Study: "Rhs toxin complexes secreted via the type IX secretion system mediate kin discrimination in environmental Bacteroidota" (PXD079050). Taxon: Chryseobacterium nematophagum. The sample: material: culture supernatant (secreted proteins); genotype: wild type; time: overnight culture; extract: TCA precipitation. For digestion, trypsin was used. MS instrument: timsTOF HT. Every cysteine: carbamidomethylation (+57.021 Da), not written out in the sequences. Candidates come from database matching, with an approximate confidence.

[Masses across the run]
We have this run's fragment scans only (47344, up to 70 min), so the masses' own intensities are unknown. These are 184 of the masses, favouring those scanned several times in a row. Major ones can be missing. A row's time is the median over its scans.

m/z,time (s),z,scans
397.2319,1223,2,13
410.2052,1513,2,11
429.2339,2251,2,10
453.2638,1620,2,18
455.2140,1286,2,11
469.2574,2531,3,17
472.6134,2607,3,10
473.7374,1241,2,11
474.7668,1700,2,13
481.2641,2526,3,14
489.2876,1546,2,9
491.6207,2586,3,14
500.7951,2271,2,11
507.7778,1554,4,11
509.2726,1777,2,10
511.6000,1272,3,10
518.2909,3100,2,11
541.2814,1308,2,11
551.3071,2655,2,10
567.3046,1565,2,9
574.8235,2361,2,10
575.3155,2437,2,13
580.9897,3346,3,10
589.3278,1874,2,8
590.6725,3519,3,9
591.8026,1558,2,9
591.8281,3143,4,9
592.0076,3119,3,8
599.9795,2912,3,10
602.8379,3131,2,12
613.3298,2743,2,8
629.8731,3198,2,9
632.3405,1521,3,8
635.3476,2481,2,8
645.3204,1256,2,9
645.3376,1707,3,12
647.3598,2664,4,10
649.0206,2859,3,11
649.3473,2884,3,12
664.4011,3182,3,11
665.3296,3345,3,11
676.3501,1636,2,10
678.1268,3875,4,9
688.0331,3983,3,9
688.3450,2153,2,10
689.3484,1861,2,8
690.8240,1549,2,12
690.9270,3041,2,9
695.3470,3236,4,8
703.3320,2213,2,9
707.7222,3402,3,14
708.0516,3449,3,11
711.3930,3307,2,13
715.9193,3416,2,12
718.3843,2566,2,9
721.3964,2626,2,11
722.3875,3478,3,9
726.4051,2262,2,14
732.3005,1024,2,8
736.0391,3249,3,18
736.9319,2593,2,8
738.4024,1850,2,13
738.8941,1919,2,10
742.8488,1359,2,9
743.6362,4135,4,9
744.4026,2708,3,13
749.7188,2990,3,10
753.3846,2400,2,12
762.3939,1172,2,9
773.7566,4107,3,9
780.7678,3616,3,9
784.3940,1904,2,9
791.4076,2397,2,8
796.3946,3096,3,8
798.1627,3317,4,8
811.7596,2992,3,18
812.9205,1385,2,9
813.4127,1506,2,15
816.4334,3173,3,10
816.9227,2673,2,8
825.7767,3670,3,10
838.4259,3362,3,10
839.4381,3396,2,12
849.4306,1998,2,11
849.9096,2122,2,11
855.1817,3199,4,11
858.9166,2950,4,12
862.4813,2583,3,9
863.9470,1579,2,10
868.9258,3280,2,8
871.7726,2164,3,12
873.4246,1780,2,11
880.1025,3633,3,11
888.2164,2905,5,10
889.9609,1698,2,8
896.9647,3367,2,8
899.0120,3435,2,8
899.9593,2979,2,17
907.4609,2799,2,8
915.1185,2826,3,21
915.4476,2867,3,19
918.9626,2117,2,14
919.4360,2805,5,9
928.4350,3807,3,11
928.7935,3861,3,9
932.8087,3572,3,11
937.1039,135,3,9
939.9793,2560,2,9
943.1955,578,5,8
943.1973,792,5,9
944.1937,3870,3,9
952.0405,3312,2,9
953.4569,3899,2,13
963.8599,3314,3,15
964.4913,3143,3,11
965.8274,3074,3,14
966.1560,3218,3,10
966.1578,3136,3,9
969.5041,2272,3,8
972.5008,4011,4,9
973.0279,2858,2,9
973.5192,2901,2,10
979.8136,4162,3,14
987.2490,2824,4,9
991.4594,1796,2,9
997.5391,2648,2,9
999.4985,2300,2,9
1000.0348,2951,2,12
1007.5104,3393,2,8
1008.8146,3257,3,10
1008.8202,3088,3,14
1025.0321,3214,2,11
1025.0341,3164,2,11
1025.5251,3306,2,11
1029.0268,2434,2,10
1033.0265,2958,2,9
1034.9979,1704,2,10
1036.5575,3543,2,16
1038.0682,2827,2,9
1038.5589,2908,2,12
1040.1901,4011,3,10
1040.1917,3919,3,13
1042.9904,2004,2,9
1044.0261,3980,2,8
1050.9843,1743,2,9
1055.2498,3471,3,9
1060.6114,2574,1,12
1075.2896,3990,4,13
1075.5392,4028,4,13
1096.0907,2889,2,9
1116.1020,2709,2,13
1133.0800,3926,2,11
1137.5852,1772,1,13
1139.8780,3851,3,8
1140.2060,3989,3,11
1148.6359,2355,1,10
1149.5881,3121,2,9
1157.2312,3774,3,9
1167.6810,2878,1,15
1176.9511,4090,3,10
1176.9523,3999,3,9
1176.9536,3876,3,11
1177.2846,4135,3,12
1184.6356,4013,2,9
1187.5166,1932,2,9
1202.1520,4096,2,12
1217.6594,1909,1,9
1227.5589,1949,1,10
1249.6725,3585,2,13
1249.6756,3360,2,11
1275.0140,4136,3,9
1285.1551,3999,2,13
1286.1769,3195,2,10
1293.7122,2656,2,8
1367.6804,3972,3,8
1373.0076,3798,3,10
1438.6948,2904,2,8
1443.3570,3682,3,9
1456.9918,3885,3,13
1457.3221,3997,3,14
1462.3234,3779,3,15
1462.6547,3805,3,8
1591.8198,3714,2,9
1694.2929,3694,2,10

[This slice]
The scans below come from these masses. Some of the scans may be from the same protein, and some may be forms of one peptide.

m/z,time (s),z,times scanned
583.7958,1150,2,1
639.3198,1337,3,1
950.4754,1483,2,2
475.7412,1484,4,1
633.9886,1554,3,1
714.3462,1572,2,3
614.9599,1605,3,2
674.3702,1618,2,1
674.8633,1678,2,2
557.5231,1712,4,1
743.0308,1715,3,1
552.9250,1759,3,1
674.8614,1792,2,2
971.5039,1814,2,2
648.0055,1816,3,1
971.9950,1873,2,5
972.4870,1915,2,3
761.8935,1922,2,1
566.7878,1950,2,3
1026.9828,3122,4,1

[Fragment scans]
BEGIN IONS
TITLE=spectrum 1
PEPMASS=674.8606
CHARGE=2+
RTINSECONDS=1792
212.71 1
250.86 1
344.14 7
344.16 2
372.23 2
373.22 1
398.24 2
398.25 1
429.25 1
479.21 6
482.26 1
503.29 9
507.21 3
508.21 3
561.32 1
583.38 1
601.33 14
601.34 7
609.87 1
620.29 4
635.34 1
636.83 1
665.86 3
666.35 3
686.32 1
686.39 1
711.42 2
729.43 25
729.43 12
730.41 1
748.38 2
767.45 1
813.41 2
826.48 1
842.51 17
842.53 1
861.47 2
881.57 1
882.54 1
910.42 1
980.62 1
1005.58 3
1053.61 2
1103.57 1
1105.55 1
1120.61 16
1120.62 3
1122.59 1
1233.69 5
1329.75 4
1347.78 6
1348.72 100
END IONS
Peaks accounted for:
- 372.23: y4
- 601.33: y6 +TQ
- 729.43: y7 +K
- 842.51: y8 +L
- 1005.58: y9 +Y
- 503.29: y9^2
- 1120.61: y10 +D
- 1233.69: y11 +L
- 344.14: b3 +N(deam)LD
- 507.21: b4 +Y
- 620.29: b5 +L
- 1105.55: b10
- 711.42: y7-H2O
- 1103.57: y10-NH3
- 479.21: a4
- 665.86: precursor-H2O^2
- 666.35: precursor-NH3^2
- 1348.72: precursor
Proposed sequence: N(deam)LDYLKTQAGPK
How sure: 99%
Other contenders: none in contention
From: RHS repeat protein (D1632_15390, A0A3M7L862)

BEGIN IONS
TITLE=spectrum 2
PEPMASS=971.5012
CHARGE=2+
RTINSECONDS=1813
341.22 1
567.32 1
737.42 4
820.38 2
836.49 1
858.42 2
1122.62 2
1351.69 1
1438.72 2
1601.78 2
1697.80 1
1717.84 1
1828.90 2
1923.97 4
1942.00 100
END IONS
Peaks accounted for:
- 567.32: y4
- 737.42: y6 +GL
- 836.49: y7 +V
- 1122.62: y10 +GTQ
- 1351.69: y12 +ND
- 1438.72: y13 +S
- 1601.78: y14 +Y
- 858.42: y15^2 +N
- 1828.90: y16 +I
- 341.22: b3 +IIN
- 820.38: b7
- 1697.80: y15-H2O
- 1942.00: precursor
Proposed sequence: IINYSNDGTQVGLKEYK
How sure: 99%
Other contenders: none in contention
From: RHS repeat protein (D1632_15390, A0A3M7L862)

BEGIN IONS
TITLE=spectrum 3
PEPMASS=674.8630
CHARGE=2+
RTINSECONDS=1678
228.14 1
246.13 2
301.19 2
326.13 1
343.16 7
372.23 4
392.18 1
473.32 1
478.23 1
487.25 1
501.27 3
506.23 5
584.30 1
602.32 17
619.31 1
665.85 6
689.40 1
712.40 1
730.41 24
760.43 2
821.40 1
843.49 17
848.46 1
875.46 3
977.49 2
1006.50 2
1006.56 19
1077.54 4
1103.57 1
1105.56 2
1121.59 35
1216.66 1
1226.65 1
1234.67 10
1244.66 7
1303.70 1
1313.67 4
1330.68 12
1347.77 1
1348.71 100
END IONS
Peaks accounted for:
- 301.19: y3 +GPK
- 372.23: y4 +A
- 501.27: y5 +Q(deam)
- 602.32: y6 +T
- 730.41: y7 +K
- 843.49: y8 +L
- 1006.56: y9 +Y
- 1121.59: y10 +D
- 1234.67: y11 +L
- 228.14: b2 +NL
- 343.16: b3 +D
- 506.23: b4 +Y
- 619.31: b5 +L
- 848.46: b7 +KT
- 977.49: b8 +Q(deam)
- 1105.56: b10 +AG
- 584.30: y6-H2O
- 712.40: y7-H2O
- 1103.57: y10-H2O
- 1216.66: y11-H2O
- 326.13: b3-NH3
- 478.23: a4
- 1348.71: precursor
- 392.18: int LDY
Proposed sequence: NLDYLKTQ(deam)AGPK
How sure: 99%
Other contenders: none in contention
From: RHS repeat protein (D1632_15390, A0A3M7L862)

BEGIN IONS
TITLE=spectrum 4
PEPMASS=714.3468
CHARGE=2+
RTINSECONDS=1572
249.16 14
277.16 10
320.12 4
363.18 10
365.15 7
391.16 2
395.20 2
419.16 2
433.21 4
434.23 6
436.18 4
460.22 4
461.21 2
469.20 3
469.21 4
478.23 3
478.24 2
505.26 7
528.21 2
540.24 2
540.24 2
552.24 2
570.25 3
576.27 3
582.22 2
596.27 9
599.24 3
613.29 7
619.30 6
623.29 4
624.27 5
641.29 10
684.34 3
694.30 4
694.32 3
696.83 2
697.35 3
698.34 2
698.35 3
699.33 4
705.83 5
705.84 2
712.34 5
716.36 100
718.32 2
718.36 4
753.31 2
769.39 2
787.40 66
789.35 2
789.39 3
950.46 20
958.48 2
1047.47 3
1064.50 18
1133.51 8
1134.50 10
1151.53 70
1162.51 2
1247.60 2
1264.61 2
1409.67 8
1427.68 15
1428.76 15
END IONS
Peaks accounted for:
- 363.18: y3 +N(deam)TK
- 434.23: y4 +A
- 505.26: y5 +A
- 619.30: y6 +N
- 716.36: y7 +P
- 787.40: y8 +A
- 950.46: y9 +Y
- 1064.50: y10 +N
- 1151.53: y11 +S
- 576.27: y11^2
- 1264.61: y12 +I
- 277.16: b2 +YI
- 478.23: b4 +SN
- 641.29: b5 +Y
- 712.34: b6 +A
- 698.35: y7-H2O
- 699.33: y7-NH3
- 769.39: y8-H2O
- 1134.50: y11-NH3
- 1247.60: y12-NH3
- 460.22: b4-H2O
- 461.21: b4-NH3
- 623.29: b5-H2O
- 624.27: b5-NH3
- 694.32: b6-H2O
- 1162.51: b11-H2O
- 249.16: a2
- 613.29: a5
- 684.34: a6
- 705.83: precursor-NH3^2
- 1427.68: precursor
- 365.15: int SNY
- 436.18: int SNYA
- 469.20: int PNAAN(deam)
- 570.25: int PNAAN(deam)T
Proposed sequence: YISNYAPNAAN(deam)TK
How sure: 95%
Other contenders: none in contention
From: RHS repeat protein (D1632_15390, A0A3M7L862)

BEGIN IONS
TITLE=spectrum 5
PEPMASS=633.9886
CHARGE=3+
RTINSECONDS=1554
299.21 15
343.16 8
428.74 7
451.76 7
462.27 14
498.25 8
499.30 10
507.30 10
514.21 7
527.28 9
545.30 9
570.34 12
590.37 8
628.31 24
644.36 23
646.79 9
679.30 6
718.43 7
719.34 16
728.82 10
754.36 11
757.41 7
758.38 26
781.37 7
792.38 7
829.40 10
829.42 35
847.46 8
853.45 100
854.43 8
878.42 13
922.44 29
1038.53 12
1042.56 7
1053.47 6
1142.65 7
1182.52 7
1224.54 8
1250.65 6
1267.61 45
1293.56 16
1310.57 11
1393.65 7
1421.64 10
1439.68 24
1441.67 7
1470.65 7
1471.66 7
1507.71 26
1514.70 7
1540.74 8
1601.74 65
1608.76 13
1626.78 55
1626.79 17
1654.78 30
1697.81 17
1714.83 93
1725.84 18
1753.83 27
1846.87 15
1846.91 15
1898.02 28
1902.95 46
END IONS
Peaks accounted for:
- 644.36: y5
- 922.44: y7 +YD
- 1053.47: y8 +M
- 1182.52: y9 +E
- 1310.57: y10 +Q
- 1601.74: y12 +YK
- 1714.83: y13 +L
- 299.21: b3 +GKL
- 462.27: b4 +Y
- 590.37: b5 +K
- 718.43: b6 +Q
- 847.46: b7 +E
- 1393.65: b11
- 1507.71: b12 +N
- 754.36: b12^2
- 1654.78: b13 +F
- 1753.83: b14 +V
- 1293.56: y10-NH3
- 646.79: y10-H2O^2
- 1421.64: y11-NH3
- 792.38: y12-H2O^2
- 1697.81: y13-NH3
- 1626.78: a13
- 1725.84: a14
- 628.31: precursor-NH3^3
- 514.21: int DHNF
Proposed sequence: GKLYKQEMYDHNFVK
How sure: 99%
Other contenders: none in contention
From: RHS repeat protein (D1632_15390, A0A3M7L862)
Probable co-eluting peptide: VENAPADAPNIR/2 at m/z 633.83, with b3 343.16, y4 499.30, y5 570.34, y8 853.45

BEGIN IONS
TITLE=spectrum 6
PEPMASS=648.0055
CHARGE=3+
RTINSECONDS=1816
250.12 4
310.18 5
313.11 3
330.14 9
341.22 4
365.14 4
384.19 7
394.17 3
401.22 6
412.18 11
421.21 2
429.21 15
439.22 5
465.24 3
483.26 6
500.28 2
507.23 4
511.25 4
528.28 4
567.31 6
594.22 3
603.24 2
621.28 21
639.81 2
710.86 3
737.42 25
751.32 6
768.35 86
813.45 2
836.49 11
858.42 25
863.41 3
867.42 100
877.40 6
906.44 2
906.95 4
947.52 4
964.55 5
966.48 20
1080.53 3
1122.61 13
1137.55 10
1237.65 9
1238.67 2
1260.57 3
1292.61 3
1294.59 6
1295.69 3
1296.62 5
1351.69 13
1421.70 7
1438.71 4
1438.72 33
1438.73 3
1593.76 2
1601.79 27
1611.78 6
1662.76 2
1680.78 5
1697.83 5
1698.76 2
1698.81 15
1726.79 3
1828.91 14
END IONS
The same neutral mass as scan 2, at another charge and at about the same time. Shared peaks include scan 2's y6, y7, y10, y12, y13, y14, y15^2 and y16.
Peaks accounted for:
- 310.18: y2 +YK
- 439.22: y3 +E
- 567.31: y4 +K
- 737.42: y6 +GL
- 836.49: y7 +V
- 964.55: y8 +Q
- 1122.61: y10 +GT
- 1237.65: y11 +D
- 1351.69: y12 +N
- 1438.72: y13 +S
- 1601.79: y14 +Y
- 858.42: y15^2 +N
- 1828.91: y16 +I
- 341.22: b3 +IIN
- 421.21: y3-H2O
- 947.52: y8-NH3
- 1421.70: y13-NH3
- 710.86: y13-H2O^2
- 1698.81: y15-NH3
- 906.44: y16-NH3^2
- 365.14: int NYS
- 906.95: y16-NH3^2 13C
Proposed sequence: IINYSNDGTQVGLKEYK
How sure: 99%
Other contenders: none in contention
From: RHS repeat protein (D1632_15390, A0A3M7L862)

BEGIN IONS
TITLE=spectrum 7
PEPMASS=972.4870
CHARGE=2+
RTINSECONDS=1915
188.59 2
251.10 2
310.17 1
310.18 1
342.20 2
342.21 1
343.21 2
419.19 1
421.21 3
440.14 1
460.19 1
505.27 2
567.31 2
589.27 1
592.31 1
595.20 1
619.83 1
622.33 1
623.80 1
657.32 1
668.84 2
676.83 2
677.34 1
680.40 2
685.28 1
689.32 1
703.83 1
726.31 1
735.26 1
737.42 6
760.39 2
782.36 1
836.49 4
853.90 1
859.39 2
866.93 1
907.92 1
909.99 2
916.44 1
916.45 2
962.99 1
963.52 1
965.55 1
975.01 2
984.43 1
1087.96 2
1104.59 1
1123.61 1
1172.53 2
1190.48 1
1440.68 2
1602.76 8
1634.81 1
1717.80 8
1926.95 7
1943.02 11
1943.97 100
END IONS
Compared with scan 6, the neutral mass is about 1.96 Da heavier. Recurring here: that scan's y2, y4, y6 and y7. Moved by the same mass, divided by the ion's charge: scan 6's y15^2 to 859.39.
Peaks accounted for:
- 310.18: y2 +YK
- 567.31: y4 +KE
- 680.40: y5 +L
- 737.42: y6 +G
- 836.49: y7 +V
- 1123.61: y10 +GTQ(deam)
- 676.83: y12^2 +ND
- 1602.76: y14 +YS
- 1717.80: y15 +N(deam)
- 859.39: y15^2
- 342.20: b3 +IIN(deam)
- 505.27: b4 +Y
- 1634.81: b15
- 421.21: y3-H2O
- 689.32: b6-NH3
- 1943.97: precursor
Proposed sequence: IIN(deam)YSNDGTQ(deam)VGLKEYK
How sure: 98%
Other contenders: none in contention
From: RHS repeat protein (D1632_15390, A0A3M7L862)

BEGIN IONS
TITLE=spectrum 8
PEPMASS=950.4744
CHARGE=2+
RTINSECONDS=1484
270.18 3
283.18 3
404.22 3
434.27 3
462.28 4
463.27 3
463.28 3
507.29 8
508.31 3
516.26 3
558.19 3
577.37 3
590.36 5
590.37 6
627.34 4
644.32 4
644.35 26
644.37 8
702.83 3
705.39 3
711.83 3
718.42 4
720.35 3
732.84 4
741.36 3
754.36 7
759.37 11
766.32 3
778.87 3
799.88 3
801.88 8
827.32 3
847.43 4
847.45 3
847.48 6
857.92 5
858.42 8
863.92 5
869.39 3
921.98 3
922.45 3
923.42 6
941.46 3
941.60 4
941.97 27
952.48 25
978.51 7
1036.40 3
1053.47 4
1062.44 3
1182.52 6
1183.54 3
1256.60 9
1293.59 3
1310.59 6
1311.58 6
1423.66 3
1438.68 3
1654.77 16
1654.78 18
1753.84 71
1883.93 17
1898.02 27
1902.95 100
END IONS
Same neutral mass as scan 5, at another charge. Shared peaks include scan 5's b12^2, b13, b14, y5, y7, y8, y9 and y10.
Peaks accounted for:
- 507.29: y4
- 644.35: y5 +H
- 759.37: y6 +D
- 922.45: y7 +Y
- 1053.47: y8 +M
- 1182.52: y9 +E
- 1310.59: y10 +Q
- 1438.68: y11 +K
- 857.92: y13^2 +LY
- 921.98: y14^2 +K
- 590.37: b5
- 718.42: b6 +Q
- 847.48: b7 +E
- 978.51: b8 +M
- 1256.60: b10 +YD
- 754.36: b12^2 +HN
- 1654.77: b13 +F
- 1753.84: b14 +V
- 741.36: y6-H2O
- 941.46: precursor-H2O^2
- 941.97: precursor-NH3^2
- 858.42: y13^2 13C
- 1311.58: y10 13C
Proposed sequence: GKLYKQEMYDHNFVK
How sure: 99%
Other contenders: none in contention
From: RHS repeat protein (D1632_15390, A0A3M7L862)

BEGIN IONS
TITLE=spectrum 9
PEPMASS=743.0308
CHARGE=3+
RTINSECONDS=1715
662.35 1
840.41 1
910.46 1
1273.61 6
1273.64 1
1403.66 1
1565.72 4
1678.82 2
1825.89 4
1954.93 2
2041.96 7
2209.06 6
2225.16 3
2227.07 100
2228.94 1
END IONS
Peaks accounted for:
- 910.46: y7
- 1273.61: y10 +PHQ(deam)
- 1565.72: y12 +YE
- 1678.82: y13 +I
- 1825.89: y14 +F
- 1954.93: y15 +E
- 2041.96: y16 +S
- 662.35: b6
- 2227.07: precursor
Proposed sequence: GKSEFIYEPHQ(deam)YSEKIDR
How sure: 85%
Other contenders: none in contention
From: RHS repeat protein (D1632_15390, A0A3M7L862)

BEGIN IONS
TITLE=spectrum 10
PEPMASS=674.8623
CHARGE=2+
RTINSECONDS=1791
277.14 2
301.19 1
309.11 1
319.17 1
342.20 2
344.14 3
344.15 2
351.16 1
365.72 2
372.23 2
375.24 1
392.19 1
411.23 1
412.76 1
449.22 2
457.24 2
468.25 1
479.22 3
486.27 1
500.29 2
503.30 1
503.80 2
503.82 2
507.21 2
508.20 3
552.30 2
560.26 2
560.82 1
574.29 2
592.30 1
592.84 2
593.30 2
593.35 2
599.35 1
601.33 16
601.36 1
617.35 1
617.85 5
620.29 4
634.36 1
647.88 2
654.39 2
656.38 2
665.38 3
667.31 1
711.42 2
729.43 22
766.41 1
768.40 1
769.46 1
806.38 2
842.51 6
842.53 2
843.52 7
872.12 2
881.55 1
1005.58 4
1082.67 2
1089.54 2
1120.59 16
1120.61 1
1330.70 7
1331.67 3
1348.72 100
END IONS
Same precursor as scan 1 and at about the same time. The peaks in common include scan 1's b5, y4, y6, y7, y8, y9, y9^2 and y10.
Peaks accounted for:
- 372.23: y4
- 500.29: y5 +Q
- 601.33: y6 +T
- 729.43: y7 +K
- 842.51: y8 +L
- 1005.58: y9 +Y
- 503.30: y9^2
- 1120.59: y10 +D
- 617.35: y11^2 +L
- 344.14: b3 +N(deam)LD
- 507.21: b4 +Y
- 620.29: b5 +L
- 711.42: y7-H2O
- 412.76: y8-H2O^2
- 593.30: b11-NH3^2
- 479.22: a4
- 592.30: a5
- 1348.72: precursor
- 392.19: int LDY
Proposed sequence: N(deam)LDYLKTQAGPK
How sure: 98%
Other contenders: none in contention
From: RHS repeat protein (D1632_15390, A0A3M7L862)

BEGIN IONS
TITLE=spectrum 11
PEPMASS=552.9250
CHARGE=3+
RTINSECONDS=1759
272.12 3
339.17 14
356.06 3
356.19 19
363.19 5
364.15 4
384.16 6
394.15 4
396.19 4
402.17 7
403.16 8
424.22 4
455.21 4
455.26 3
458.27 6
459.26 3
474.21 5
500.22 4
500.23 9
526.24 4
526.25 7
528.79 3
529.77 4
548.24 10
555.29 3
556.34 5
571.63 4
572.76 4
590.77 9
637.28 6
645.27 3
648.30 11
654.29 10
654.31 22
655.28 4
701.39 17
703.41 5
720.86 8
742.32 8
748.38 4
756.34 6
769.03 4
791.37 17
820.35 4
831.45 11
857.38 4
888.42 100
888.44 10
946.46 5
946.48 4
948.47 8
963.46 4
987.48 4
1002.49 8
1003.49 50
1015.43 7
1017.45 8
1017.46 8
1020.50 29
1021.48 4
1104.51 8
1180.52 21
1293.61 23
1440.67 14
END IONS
Peaks accounted for:
- 363.19: y3 +SEK
- 526.25: y4 +Y
- 654.31: y5 +Q
- 791.37: y6 +H
- 396.19: y6^2
- 888.42: y7 +P
- 1017.46: y8 +E
- 1180.52: y9 +Y
- 590.77: y9^2
- 1293.61: y10 +I
- 1440.67: y11 +F
- 364.15: b3 +SEF
- 637.28: y5-NH3
- 500.23: y8-H2O^2
- 526.24: int PHQY
Proposed sequence: SEFIYEPHQYSEK
How sure: 99%
Other contenders: none in contention
From: RHS repeat protein (D1632_15390, A0A3M7L862)

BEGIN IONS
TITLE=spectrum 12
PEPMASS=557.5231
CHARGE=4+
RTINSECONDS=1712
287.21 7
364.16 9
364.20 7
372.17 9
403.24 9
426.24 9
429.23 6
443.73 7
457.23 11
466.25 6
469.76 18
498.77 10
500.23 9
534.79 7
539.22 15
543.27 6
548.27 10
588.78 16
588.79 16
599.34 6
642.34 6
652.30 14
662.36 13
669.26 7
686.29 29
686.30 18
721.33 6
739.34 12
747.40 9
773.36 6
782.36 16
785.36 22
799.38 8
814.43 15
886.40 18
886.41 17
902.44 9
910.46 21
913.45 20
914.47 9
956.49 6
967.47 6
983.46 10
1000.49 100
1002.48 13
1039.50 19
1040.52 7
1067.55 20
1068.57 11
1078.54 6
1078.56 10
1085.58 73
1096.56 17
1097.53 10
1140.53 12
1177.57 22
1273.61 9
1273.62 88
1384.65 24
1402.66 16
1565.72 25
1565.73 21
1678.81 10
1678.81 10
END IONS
Same neutral mass as scan 9, in a different charge state and at about the same time. Recurring here: that scan's b6, y7, y10, y12 and y13.
Peaks accounted for:
- 403.24: y3 +IDR
- 747.40: y6 +SEK
- 910.46: y7 +Y
- 1039.50: y8 +Q(deam)
- 588.78: y9^2 +H
- 1273.62: y10 +P
- 1402.66: y11 +E
- 1565.72: y12 +Y
- 1678.81: y13 +I
- 913.45: y14^2 +F
- 652.30: y15^3 +E
- 543.27: y17^4 +KS
- 662.36: b6
- 1384.65: y11-H2O
Proposed sequence: GKSEFIYEPHQ(deam)YSEKIDR
How sure: 99%
Other contenders: none in contention
From: RHS repeat protein (D1632_15390, A0A3M7L862)

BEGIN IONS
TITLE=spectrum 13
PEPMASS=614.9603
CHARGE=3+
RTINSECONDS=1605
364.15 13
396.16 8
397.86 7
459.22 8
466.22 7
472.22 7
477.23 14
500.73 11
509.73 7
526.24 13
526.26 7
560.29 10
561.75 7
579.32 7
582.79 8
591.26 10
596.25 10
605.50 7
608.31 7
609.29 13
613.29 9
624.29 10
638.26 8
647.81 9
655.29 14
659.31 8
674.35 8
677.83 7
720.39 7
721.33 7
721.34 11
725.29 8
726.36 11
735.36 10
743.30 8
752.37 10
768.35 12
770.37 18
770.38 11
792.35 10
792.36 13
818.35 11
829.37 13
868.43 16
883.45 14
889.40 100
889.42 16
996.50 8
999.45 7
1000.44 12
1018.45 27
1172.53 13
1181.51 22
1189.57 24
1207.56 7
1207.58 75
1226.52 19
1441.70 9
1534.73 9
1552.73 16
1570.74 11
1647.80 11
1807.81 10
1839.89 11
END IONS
Relative to scan 12, the neutral mass is about 384.20 Da lighter. Shifted by that mass, divided by the ion's charge: scan 12's y8 to 655.29 (y5 here), y10 to 889.40 (y7 here), y11 to 1018.45 (y8 here), y12 to 1181.51 (y9 here), y14^2 to 721.34 (y11^2 here).
Peaks accounted for:
- 526.24: y4
- 655.29: y5 +Q(deam)
- 792.35: y6 +H
- 889.40: y7 +P
- 1018.45: y8 +E
- 509.73: y8^2
- 1181.51: y9 +Y
- 591.26: y9^2
- 647.81: y10^2 +I
- 721.34: y11^2 +F
- 829.37: y13^2 +SE
- 526.26: b9^2
- 659.31: b11^2 +HQ(deam)
- 638.26: y5-NH3
- 1000.44: y8-H2O
- 500.73: y8-H2O^2
- 609.29: precursor-NH3^3
- 364.15: int SEF
- 477.23: int SEFI
- 743.30: int PHQ(deam)YSE
Proposed sequence: GKSEFIYEPHQ(deam)YSEK
How sure: 99%
Other contenders: none in contention
From: RHS repeat protein (D1632_15390, A0A3M7L862)

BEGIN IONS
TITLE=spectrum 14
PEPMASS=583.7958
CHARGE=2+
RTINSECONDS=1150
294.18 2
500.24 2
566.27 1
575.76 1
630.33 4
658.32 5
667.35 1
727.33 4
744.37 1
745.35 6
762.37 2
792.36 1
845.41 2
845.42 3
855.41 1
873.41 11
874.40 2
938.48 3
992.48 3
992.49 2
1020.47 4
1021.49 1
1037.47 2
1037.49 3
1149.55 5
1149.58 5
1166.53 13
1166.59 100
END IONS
Peaks accounted for:
- 294.18: y2 +FK
- 667.35: y6
- 938.48: y8 +RN(deam)
- 500.24: b4
- 658.32: b6 +SA
- 745.35: b7 +S
- 873.41: b8 +Q
- 1020.47: b9 +F
- 727.33: b7-H2O
- 855.41: b8-H2O
- 845.41: a8
- 992.48: a9
- 1166.59: precursor
Proposed sequence: IDRN(deam)SASQFK
How sure: 99%
Other contenders: none in contention
From: RHS repeat protein (D1632_15390, A0A3M7L862)

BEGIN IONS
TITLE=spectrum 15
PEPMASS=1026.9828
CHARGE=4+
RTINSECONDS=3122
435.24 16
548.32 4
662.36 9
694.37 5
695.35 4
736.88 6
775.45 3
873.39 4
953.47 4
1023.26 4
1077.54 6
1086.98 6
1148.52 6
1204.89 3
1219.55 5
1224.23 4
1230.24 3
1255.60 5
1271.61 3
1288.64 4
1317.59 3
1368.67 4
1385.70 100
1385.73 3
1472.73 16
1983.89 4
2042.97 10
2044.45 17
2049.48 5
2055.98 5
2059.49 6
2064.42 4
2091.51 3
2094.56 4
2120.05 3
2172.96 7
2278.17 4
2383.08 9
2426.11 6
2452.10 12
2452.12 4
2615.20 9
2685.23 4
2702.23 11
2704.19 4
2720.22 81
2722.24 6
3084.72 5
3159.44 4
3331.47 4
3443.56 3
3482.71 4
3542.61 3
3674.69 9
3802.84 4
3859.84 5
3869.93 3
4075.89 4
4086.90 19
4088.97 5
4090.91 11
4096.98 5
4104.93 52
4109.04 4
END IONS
Peaks accounted for:
- 435.24: y3 +PYR
- 548.32: y4 +L
- 662.36: y5 +N
- 775.45: y6 +I
- 1077.54: y9 +MGN
- 1288.64: y11 +PN
- 1385.70: y12 +P
- 1472.73: y13 +S
- 736.88: y13^2
- 953.47: y34^4
- 2172.96: b19
- 1086.98: b19^2
- 2383.08: b21 +PI
- 2720.22: b24 +SYS
- 3159.44: b28
- 3443.56: b31 +GNI
- 1271.61: y11-NH3
- 1368.67: y12-NH3
- 2452.12: b22-H2O
- 2615.20: b23-H2O
- 2702.23: b24-H2O
- 4104.93: precursor
Proposed sequence: MYPDDPNFKEVYNNTGVTSPISYSPPNMGNINLPYR
How sure: 90%
Other contenders: none in contention
From: RHS repeat protein (D1632_15390, A0A3M7L862)

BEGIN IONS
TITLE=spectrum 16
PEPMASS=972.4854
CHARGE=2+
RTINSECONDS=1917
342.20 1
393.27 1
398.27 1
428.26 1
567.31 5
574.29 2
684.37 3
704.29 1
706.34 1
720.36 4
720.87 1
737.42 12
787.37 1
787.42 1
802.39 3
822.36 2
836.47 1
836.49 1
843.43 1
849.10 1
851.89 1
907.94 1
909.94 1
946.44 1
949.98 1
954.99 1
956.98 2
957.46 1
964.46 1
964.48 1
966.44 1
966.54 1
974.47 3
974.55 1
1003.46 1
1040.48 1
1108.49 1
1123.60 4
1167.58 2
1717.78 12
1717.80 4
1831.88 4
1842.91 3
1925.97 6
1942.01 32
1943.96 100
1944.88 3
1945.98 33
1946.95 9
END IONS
Same precursor as scan 7 and at about the same time. Recurring here: scan 7's b3, y4, y6, y7, y10 and y15.
Peaks accounted for:
- 567.31: y4
- 737.42: y6 +GL
- 836.49: y7 +V
- 1123.60: y10 +GTQ(deam)
- 720.36: y13^2 +SND
- 1717.80: y15 +N(deam)Y
- 342.20: b3 +IIN(deam)
- 706.34: b6 +YSN
- 1108.49: b10
- 574.29: b5-H2O
- 1943.96: precursor
Proposed sequence: IIN(deam)YSNDGTQ(deam)VGLKEYK
How sure: 85%
Other contenders: none in contention
From: RHS repeat protein (D1632_15390, A0A3M7L862)

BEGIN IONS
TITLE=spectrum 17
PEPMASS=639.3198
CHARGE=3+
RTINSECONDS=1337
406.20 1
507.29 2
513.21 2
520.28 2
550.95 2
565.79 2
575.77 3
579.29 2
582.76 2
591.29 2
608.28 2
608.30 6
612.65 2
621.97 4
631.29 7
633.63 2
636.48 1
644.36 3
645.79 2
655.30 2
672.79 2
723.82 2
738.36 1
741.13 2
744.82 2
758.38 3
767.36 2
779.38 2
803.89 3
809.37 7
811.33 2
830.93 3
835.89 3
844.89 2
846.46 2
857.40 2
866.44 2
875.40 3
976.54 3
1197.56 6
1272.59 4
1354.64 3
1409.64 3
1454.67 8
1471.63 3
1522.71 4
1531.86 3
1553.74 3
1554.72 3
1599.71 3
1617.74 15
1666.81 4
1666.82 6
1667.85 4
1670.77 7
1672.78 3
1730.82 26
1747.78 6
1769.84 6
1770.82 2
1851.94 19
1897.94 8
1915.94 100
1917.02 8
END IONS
Against scan 5, the neutral mass is about 15.99 Da heavier. Recurring here: that scan's y5. Moved by the same mass: scan 5's b11 to 1409.64, b13 to 1670.77, b14 to 1769.84, y12 to 1617.74, y13 to 1730.82.
Peaks accounted for:
- 507.29: y4
- 644.36: y5 +H
- 1454.67: y11
- 1617.74: y12 +Y
- 809.37: y12^2
- 1730.82: y13 +L
- 579.29: b9^2
- 1272.59: b10 +D
- 1409.64: b11 +H
- 1670.77: b13 +NF
- 835.89: b13^2
- 1769.84: b14 +V
- 1553.74: y12-CH4SO
- 1599.71: y12-H2O
- 1666.82: y13-CH4SO
- 857.40: y13-NH3^2
- 1915.94: precursor
Proposed sequence: GKLYKQEM(ox)YDHNFVK
How sure: 99%
Other contenders: none in contention
From: RHS repeat protein (D1632_15390, A0A3M7L862)

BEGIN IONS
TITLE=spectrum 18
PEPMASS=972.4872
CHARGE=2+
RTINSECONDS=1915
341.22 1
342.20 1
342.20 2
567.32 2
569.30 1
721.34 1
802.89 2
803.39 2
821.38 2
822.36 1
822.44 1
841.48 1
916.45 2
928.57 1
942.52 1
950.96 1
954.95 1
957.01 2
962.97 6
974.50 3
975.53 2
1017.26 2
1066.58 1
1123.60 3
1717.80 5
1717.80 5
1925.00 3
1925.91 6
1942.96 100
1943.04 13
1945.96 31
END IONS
The same precursor as scan 7 and at about the same time. The peaks in common include that scan's b3, y4, y10 and y15.
Peaks accounted for:
- 567.32: y4
- 1066.58: y9
- 1123.60: y10 +G
- 1717.80: y15
- 342.20: b3 +IIN(deam)
- 821.38: b7
Proposed sequence: IIN(deam)YSNDGTQ(deam)VGLKEYK
How sure: 70%
Other contenders: IINYSN(deam)DGTQ(deam)VGLKEYK 15%
These differ only in where the modification sits.
From: RHS repeat protein (D1632_15390, A0A3M7L862)

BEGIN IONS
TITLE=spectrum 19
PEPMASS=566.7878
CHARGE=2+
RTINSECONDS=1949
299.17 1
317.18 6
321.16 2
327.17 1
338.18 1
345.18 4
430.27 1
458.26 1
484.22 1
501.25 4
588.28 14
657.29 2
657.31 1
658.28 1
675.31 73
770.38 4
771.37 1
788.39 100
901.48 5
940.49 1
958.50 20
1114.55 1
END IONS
Peaks accounted for:
- 338.18: y2 +YR
- 501.25: y3 +Y
- 588.28: y4 +S
- 675.31: y5 +S
- 788.39: y6 +L
- 901.48: y7 +I
- 958.50: y8 +G
- 345.18: b4
- 458.26: b5 +L
- 321.16: y2-NH3
- 484.22: y3-NH3
- 657.31: y5-H2O
- 658.28: y5-NH3
- 770.38: y6-H2O
- 771.37: y6-NH3
- 940.49: y8-H2O
- 327.17: b4-H2O
- 317.18: a4
- 430.27: a5
Proposed sequence: SSGILSSYYR
How sure: 99%
Other contenders: none in contention
From: RHS repeat protein (D1632_15390, A0A3M7L862)

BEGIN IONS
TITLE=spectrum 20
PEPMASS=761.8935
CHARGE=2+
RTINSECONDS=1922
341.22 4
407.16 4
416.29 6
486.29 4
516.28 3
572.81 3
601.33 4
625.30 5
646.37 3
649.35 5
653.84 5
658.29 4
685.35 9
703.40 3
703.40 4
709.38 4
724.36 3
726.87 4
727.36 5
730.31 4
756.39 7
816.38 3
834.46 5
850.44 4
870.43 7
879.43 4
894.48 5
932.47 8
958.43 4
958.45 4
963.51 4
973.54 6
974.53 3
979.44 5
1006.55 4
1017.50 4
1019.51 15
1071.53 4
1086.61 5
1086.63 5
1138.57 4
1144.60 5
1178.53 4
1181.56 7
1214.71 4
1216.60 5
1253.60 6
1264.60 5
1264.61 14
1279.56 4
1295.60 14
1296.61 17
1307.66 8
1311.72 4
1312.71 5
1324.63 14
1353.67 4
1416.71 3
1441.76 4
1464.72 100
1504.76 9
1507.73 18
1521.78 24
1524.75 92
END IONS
Relative to scan 2, this peptide measures about 419.22 Da lighter. The peaks in common include scan 2's b3. Moved by the same mass: scan 2's y10 to 703.40 (y7 here), y12 to 932.47 (y9 here), y13 to 1019.51 (y10 here).
Peaks accounted for:
- 416.29: y4
- 646.37: y6 +TQ(deam)
- 703.40: y7 +G
- 932.47: y9 +ND
- 1019.51: y10 +S
- 1296.61: y12 +NY
- 341.22: b3 +IIN
- 1279.56: y12-NH3
Proposed sequence: IINYSNDGTQ(deam)VGLK
How sure: 85%
Other contenders: none in contention
From: RHS repeat protein (D1632_15390, A0A3M7L862)

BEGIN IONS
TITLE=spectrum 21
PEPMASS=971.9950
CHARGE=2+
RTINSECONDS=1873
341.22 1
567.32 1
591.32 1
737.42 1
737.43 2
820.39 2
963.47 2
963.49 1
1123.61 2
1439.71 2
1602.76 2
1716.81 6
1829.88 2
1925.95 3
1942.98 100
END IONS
Against scan 16, the neutral mass is about 0.98 Da lighter. The peaks in common include scan 16's y4, y6 and y10. Moved by the same mass: scan 16's b3 to 341.22, y15 to 1716.81.
Peaks accounted for:
- 567.32: y4
- 737.42: y6 +GL
- 1123.61: y10
- 1439.71: y13 +SND
- 1602.76: y14 +Y
- 1716.81: y15 +N
- 1829.88: y16 +I
- 341.22: b3 +IIN
- 591.32: b5 +YS
- 820.39: b7 +ND
- 963.47: precursor-NH3^2
- 1942.98: precursor
Proposed sequence: IINYSNDGTQ(deam)VGLKEYK
How sure: 90%
Other contenders: none in contention
From: RHS repeat protein (D1632_15390, A0A3M7L862)

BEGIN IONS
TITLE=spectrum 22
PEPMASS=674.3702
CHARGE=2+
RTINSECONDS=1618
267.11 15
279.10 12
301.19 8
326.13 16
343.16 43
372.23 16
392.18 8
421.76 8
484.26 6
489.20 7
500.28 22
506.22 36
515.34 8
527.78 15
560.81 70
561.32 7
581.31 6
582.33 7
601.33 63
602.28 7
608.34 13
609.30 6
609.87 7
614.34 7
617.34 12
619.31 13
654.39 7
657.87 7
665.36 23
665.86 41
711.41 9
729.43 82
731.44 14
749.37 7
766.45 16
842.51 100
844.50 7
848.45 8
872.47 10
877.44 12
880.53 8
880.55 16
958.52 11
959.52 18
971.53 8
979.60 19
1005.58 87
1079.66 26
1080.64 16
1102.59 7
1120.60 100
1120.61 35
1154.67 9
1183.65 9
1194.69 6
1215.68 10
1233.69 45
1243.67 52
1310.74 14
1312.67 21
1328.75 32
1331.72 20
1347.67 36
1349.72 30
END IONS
Relative to scan 1, this peptide measures about 0.98 Da lighter. The peaks in common include scan 1's y4, y6, y7, y8, y9, y10 and y11. Moved by the same mass: scan 1's b3 to 343.16, b5 to 619.31.
Peaks accounted for:
- 301.19: y3 +GPK
- 372.23: y4 +A
- 500.28: y5 +Q
- 601.33: y6 +T
- 729.43: y7 +K
- 842.51: y8 +L
- 421.76: y8^2
- 1005.58: y9 +Y
- 1120.60: y10 +D
- 560.81: y10^2
- 1233.69: y11 +L
- 617.34: y11^2
- 343.16: b3 +NLD
- 506.22: b4 +Y
- 619.31: b5 +L
- 848.45: b7 +KT
- 711.41: y7-H2O
- 1102.59: y10-H2O
- 1215.68: y11-H2O
- 608.34: y11-H2O^2
- 326.13: b3-NH3
- 489.20: b4-NH3
- 602.28: b5-NH3
- 958.52: b8-H2O
- 665.36: precursor-H2O^2
- 665.86: precursor-NH3^2
- 279.10: int DY
- 392.18: int LDY
Proposed sequence: NLDYLKTQAGPK
How sure: 99%
Other contenders: none in contention
From: RHS repeat protein (D1632_15390, A0A3M7L862)

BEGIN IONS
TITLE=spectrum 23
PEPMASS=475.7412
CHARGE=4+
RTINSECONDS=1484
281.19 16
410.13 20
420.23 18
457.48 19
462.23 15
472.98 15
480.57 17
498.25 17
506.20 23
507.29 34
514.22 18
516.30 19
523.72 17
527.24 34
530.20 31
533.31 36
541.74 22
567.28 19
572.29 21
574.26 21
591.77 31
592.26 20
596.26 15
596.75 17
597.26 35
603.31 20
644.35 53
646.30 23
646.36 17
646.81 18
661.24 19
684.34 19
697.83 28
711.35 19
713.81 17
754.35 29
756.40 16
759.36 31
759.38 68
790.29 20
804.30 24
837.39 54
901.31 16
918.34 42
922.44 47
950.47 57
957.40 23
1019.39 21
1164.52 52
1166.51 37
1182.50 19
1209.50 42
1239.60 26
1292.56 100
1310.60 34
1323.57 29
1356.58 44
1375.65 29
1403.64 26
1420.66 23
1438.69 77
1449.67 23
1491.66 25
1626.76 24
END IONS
Same neutral mass as scan 8, at another charge and at about the same time. The peaks in common include scan 8's b12^2, y4, y5, y6, y7, y10 and y11.
Peaks accounted for:
- 507.29: y4
- 644.35: y5 +H
- 759.38: y6 +D
- 922.44: y7 +Y
- 527.24: y8^2 +M
- 591.77: y9^2 +E
- 1310.60: y10 +Q
- 1438.69: y11 +K
- 572.29: y13^3 +LY
- 754.35: b12^2
- 1164.52: y9-H2O
- 1292.56: y10-H2O
- 1420.66: y11-H2O
- 1239.60: b10-NH3
- 1375.65: b11-H2O
- 950.47: precursor^2
- 420.23: int YKQ
- 498.25: int HNFV
- 530.20: int YDHN
- 533.31: int LYKQ
Proposed sequence: GKLYKQEMYDHNFVK
How sure: 99%
Other contenders: none in contention
From: RHS repeat protein (D1632_15390, A0A3M7L862)

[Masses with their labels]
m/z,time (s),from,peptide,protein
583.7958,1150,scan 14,IDRN(deam)SASQFK,RHS repeat protein (A0A3M7L862)
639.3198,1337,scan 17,GKLYKQEM(ox)YDHNFVK,RHS repeat protein (A0A3M7L862)
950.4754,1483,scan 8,GKLYKQEMYDHNFVK,RHS repeat protein (A0A3M7L862)
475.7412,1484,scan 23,GKLYKQEMYDHNFVK,RHS repeat protein (A0A3M7L862)
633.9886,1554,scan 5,GKLYKQEMYDHNFVK,RHS repeat protein (A0A3M7L862)
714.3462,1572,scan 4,YISNYAPNAAN(deam)TK,RHS repeat protein (A0A3M7L862)
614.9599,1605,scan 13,GKSEFIYEPHQ(deam)YSEK,RHS repeat protein (A0A3M7L862)
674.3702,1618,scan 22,NLDYLKTQAGPK,RHS repeat protein (A0A3M7L862)
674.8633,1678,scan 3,NLDYLKTQ(deam)AGPK,RHS repeat protein (A0A3M7L862)
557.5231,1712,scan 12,GKSEFIYEPHQ(deam)YSEKIDR,RHS repeat protein (A0A3M7L862)
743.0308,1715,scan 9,GKSEFIYEPHQ(deam)YSEKIDR,RHS repeat protein (A0A3M7L862)
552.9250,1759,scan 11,SEFIYEPHQYSEK,RHS repeat protein (A0A3M7L862)
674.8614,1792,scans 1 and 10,N(deam)LDYLKTQAGPK,RHS repeat protein (A0A3M7L862)
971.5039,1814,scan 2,IINYSNDGTQVGLKEYK,RHS repeat protein (A0A3M7L862)
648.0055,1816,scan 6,IINYSNDGTQVGLKEYK,RHS repeat protein (A0A3M7L862)
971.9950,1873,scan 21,IINYSNDGTQ(deam)VGLKEYK,RHS repeat protein (A0A3M7L862)
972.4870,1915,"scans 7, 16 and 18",IIN(deam)YSNDGTQ(deam)VGLKEYK,RHS repeat protein (A0A3M7L862)
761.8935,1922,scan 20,IINYSNDGTQ(deam)VGLK,RHS repeat protein (A0A3M7L862)
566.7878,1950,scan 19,SSGILSSYYR,RHS repeat protein (A0A3M7L862)
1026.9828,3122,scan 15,MYPDDPNFKEVYNNTGVTSPISYSPPNMGNINLPYR,RHS repeat protein (A0A3M7L862)

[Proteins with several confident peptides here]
- Scans 1, 2, 3, 4, 5, 6, 7, 8, 9, 10, 11, 12, 13, 14, 15, 16, 17, 18, 19, 20, 21, 22 and 23: 11 peptides of RHS repeat protein (D1632_15390, A0A3M7L862). These scans cover residues 522-546, 564-615, 661-696 and 703-717 of its 1014 residues.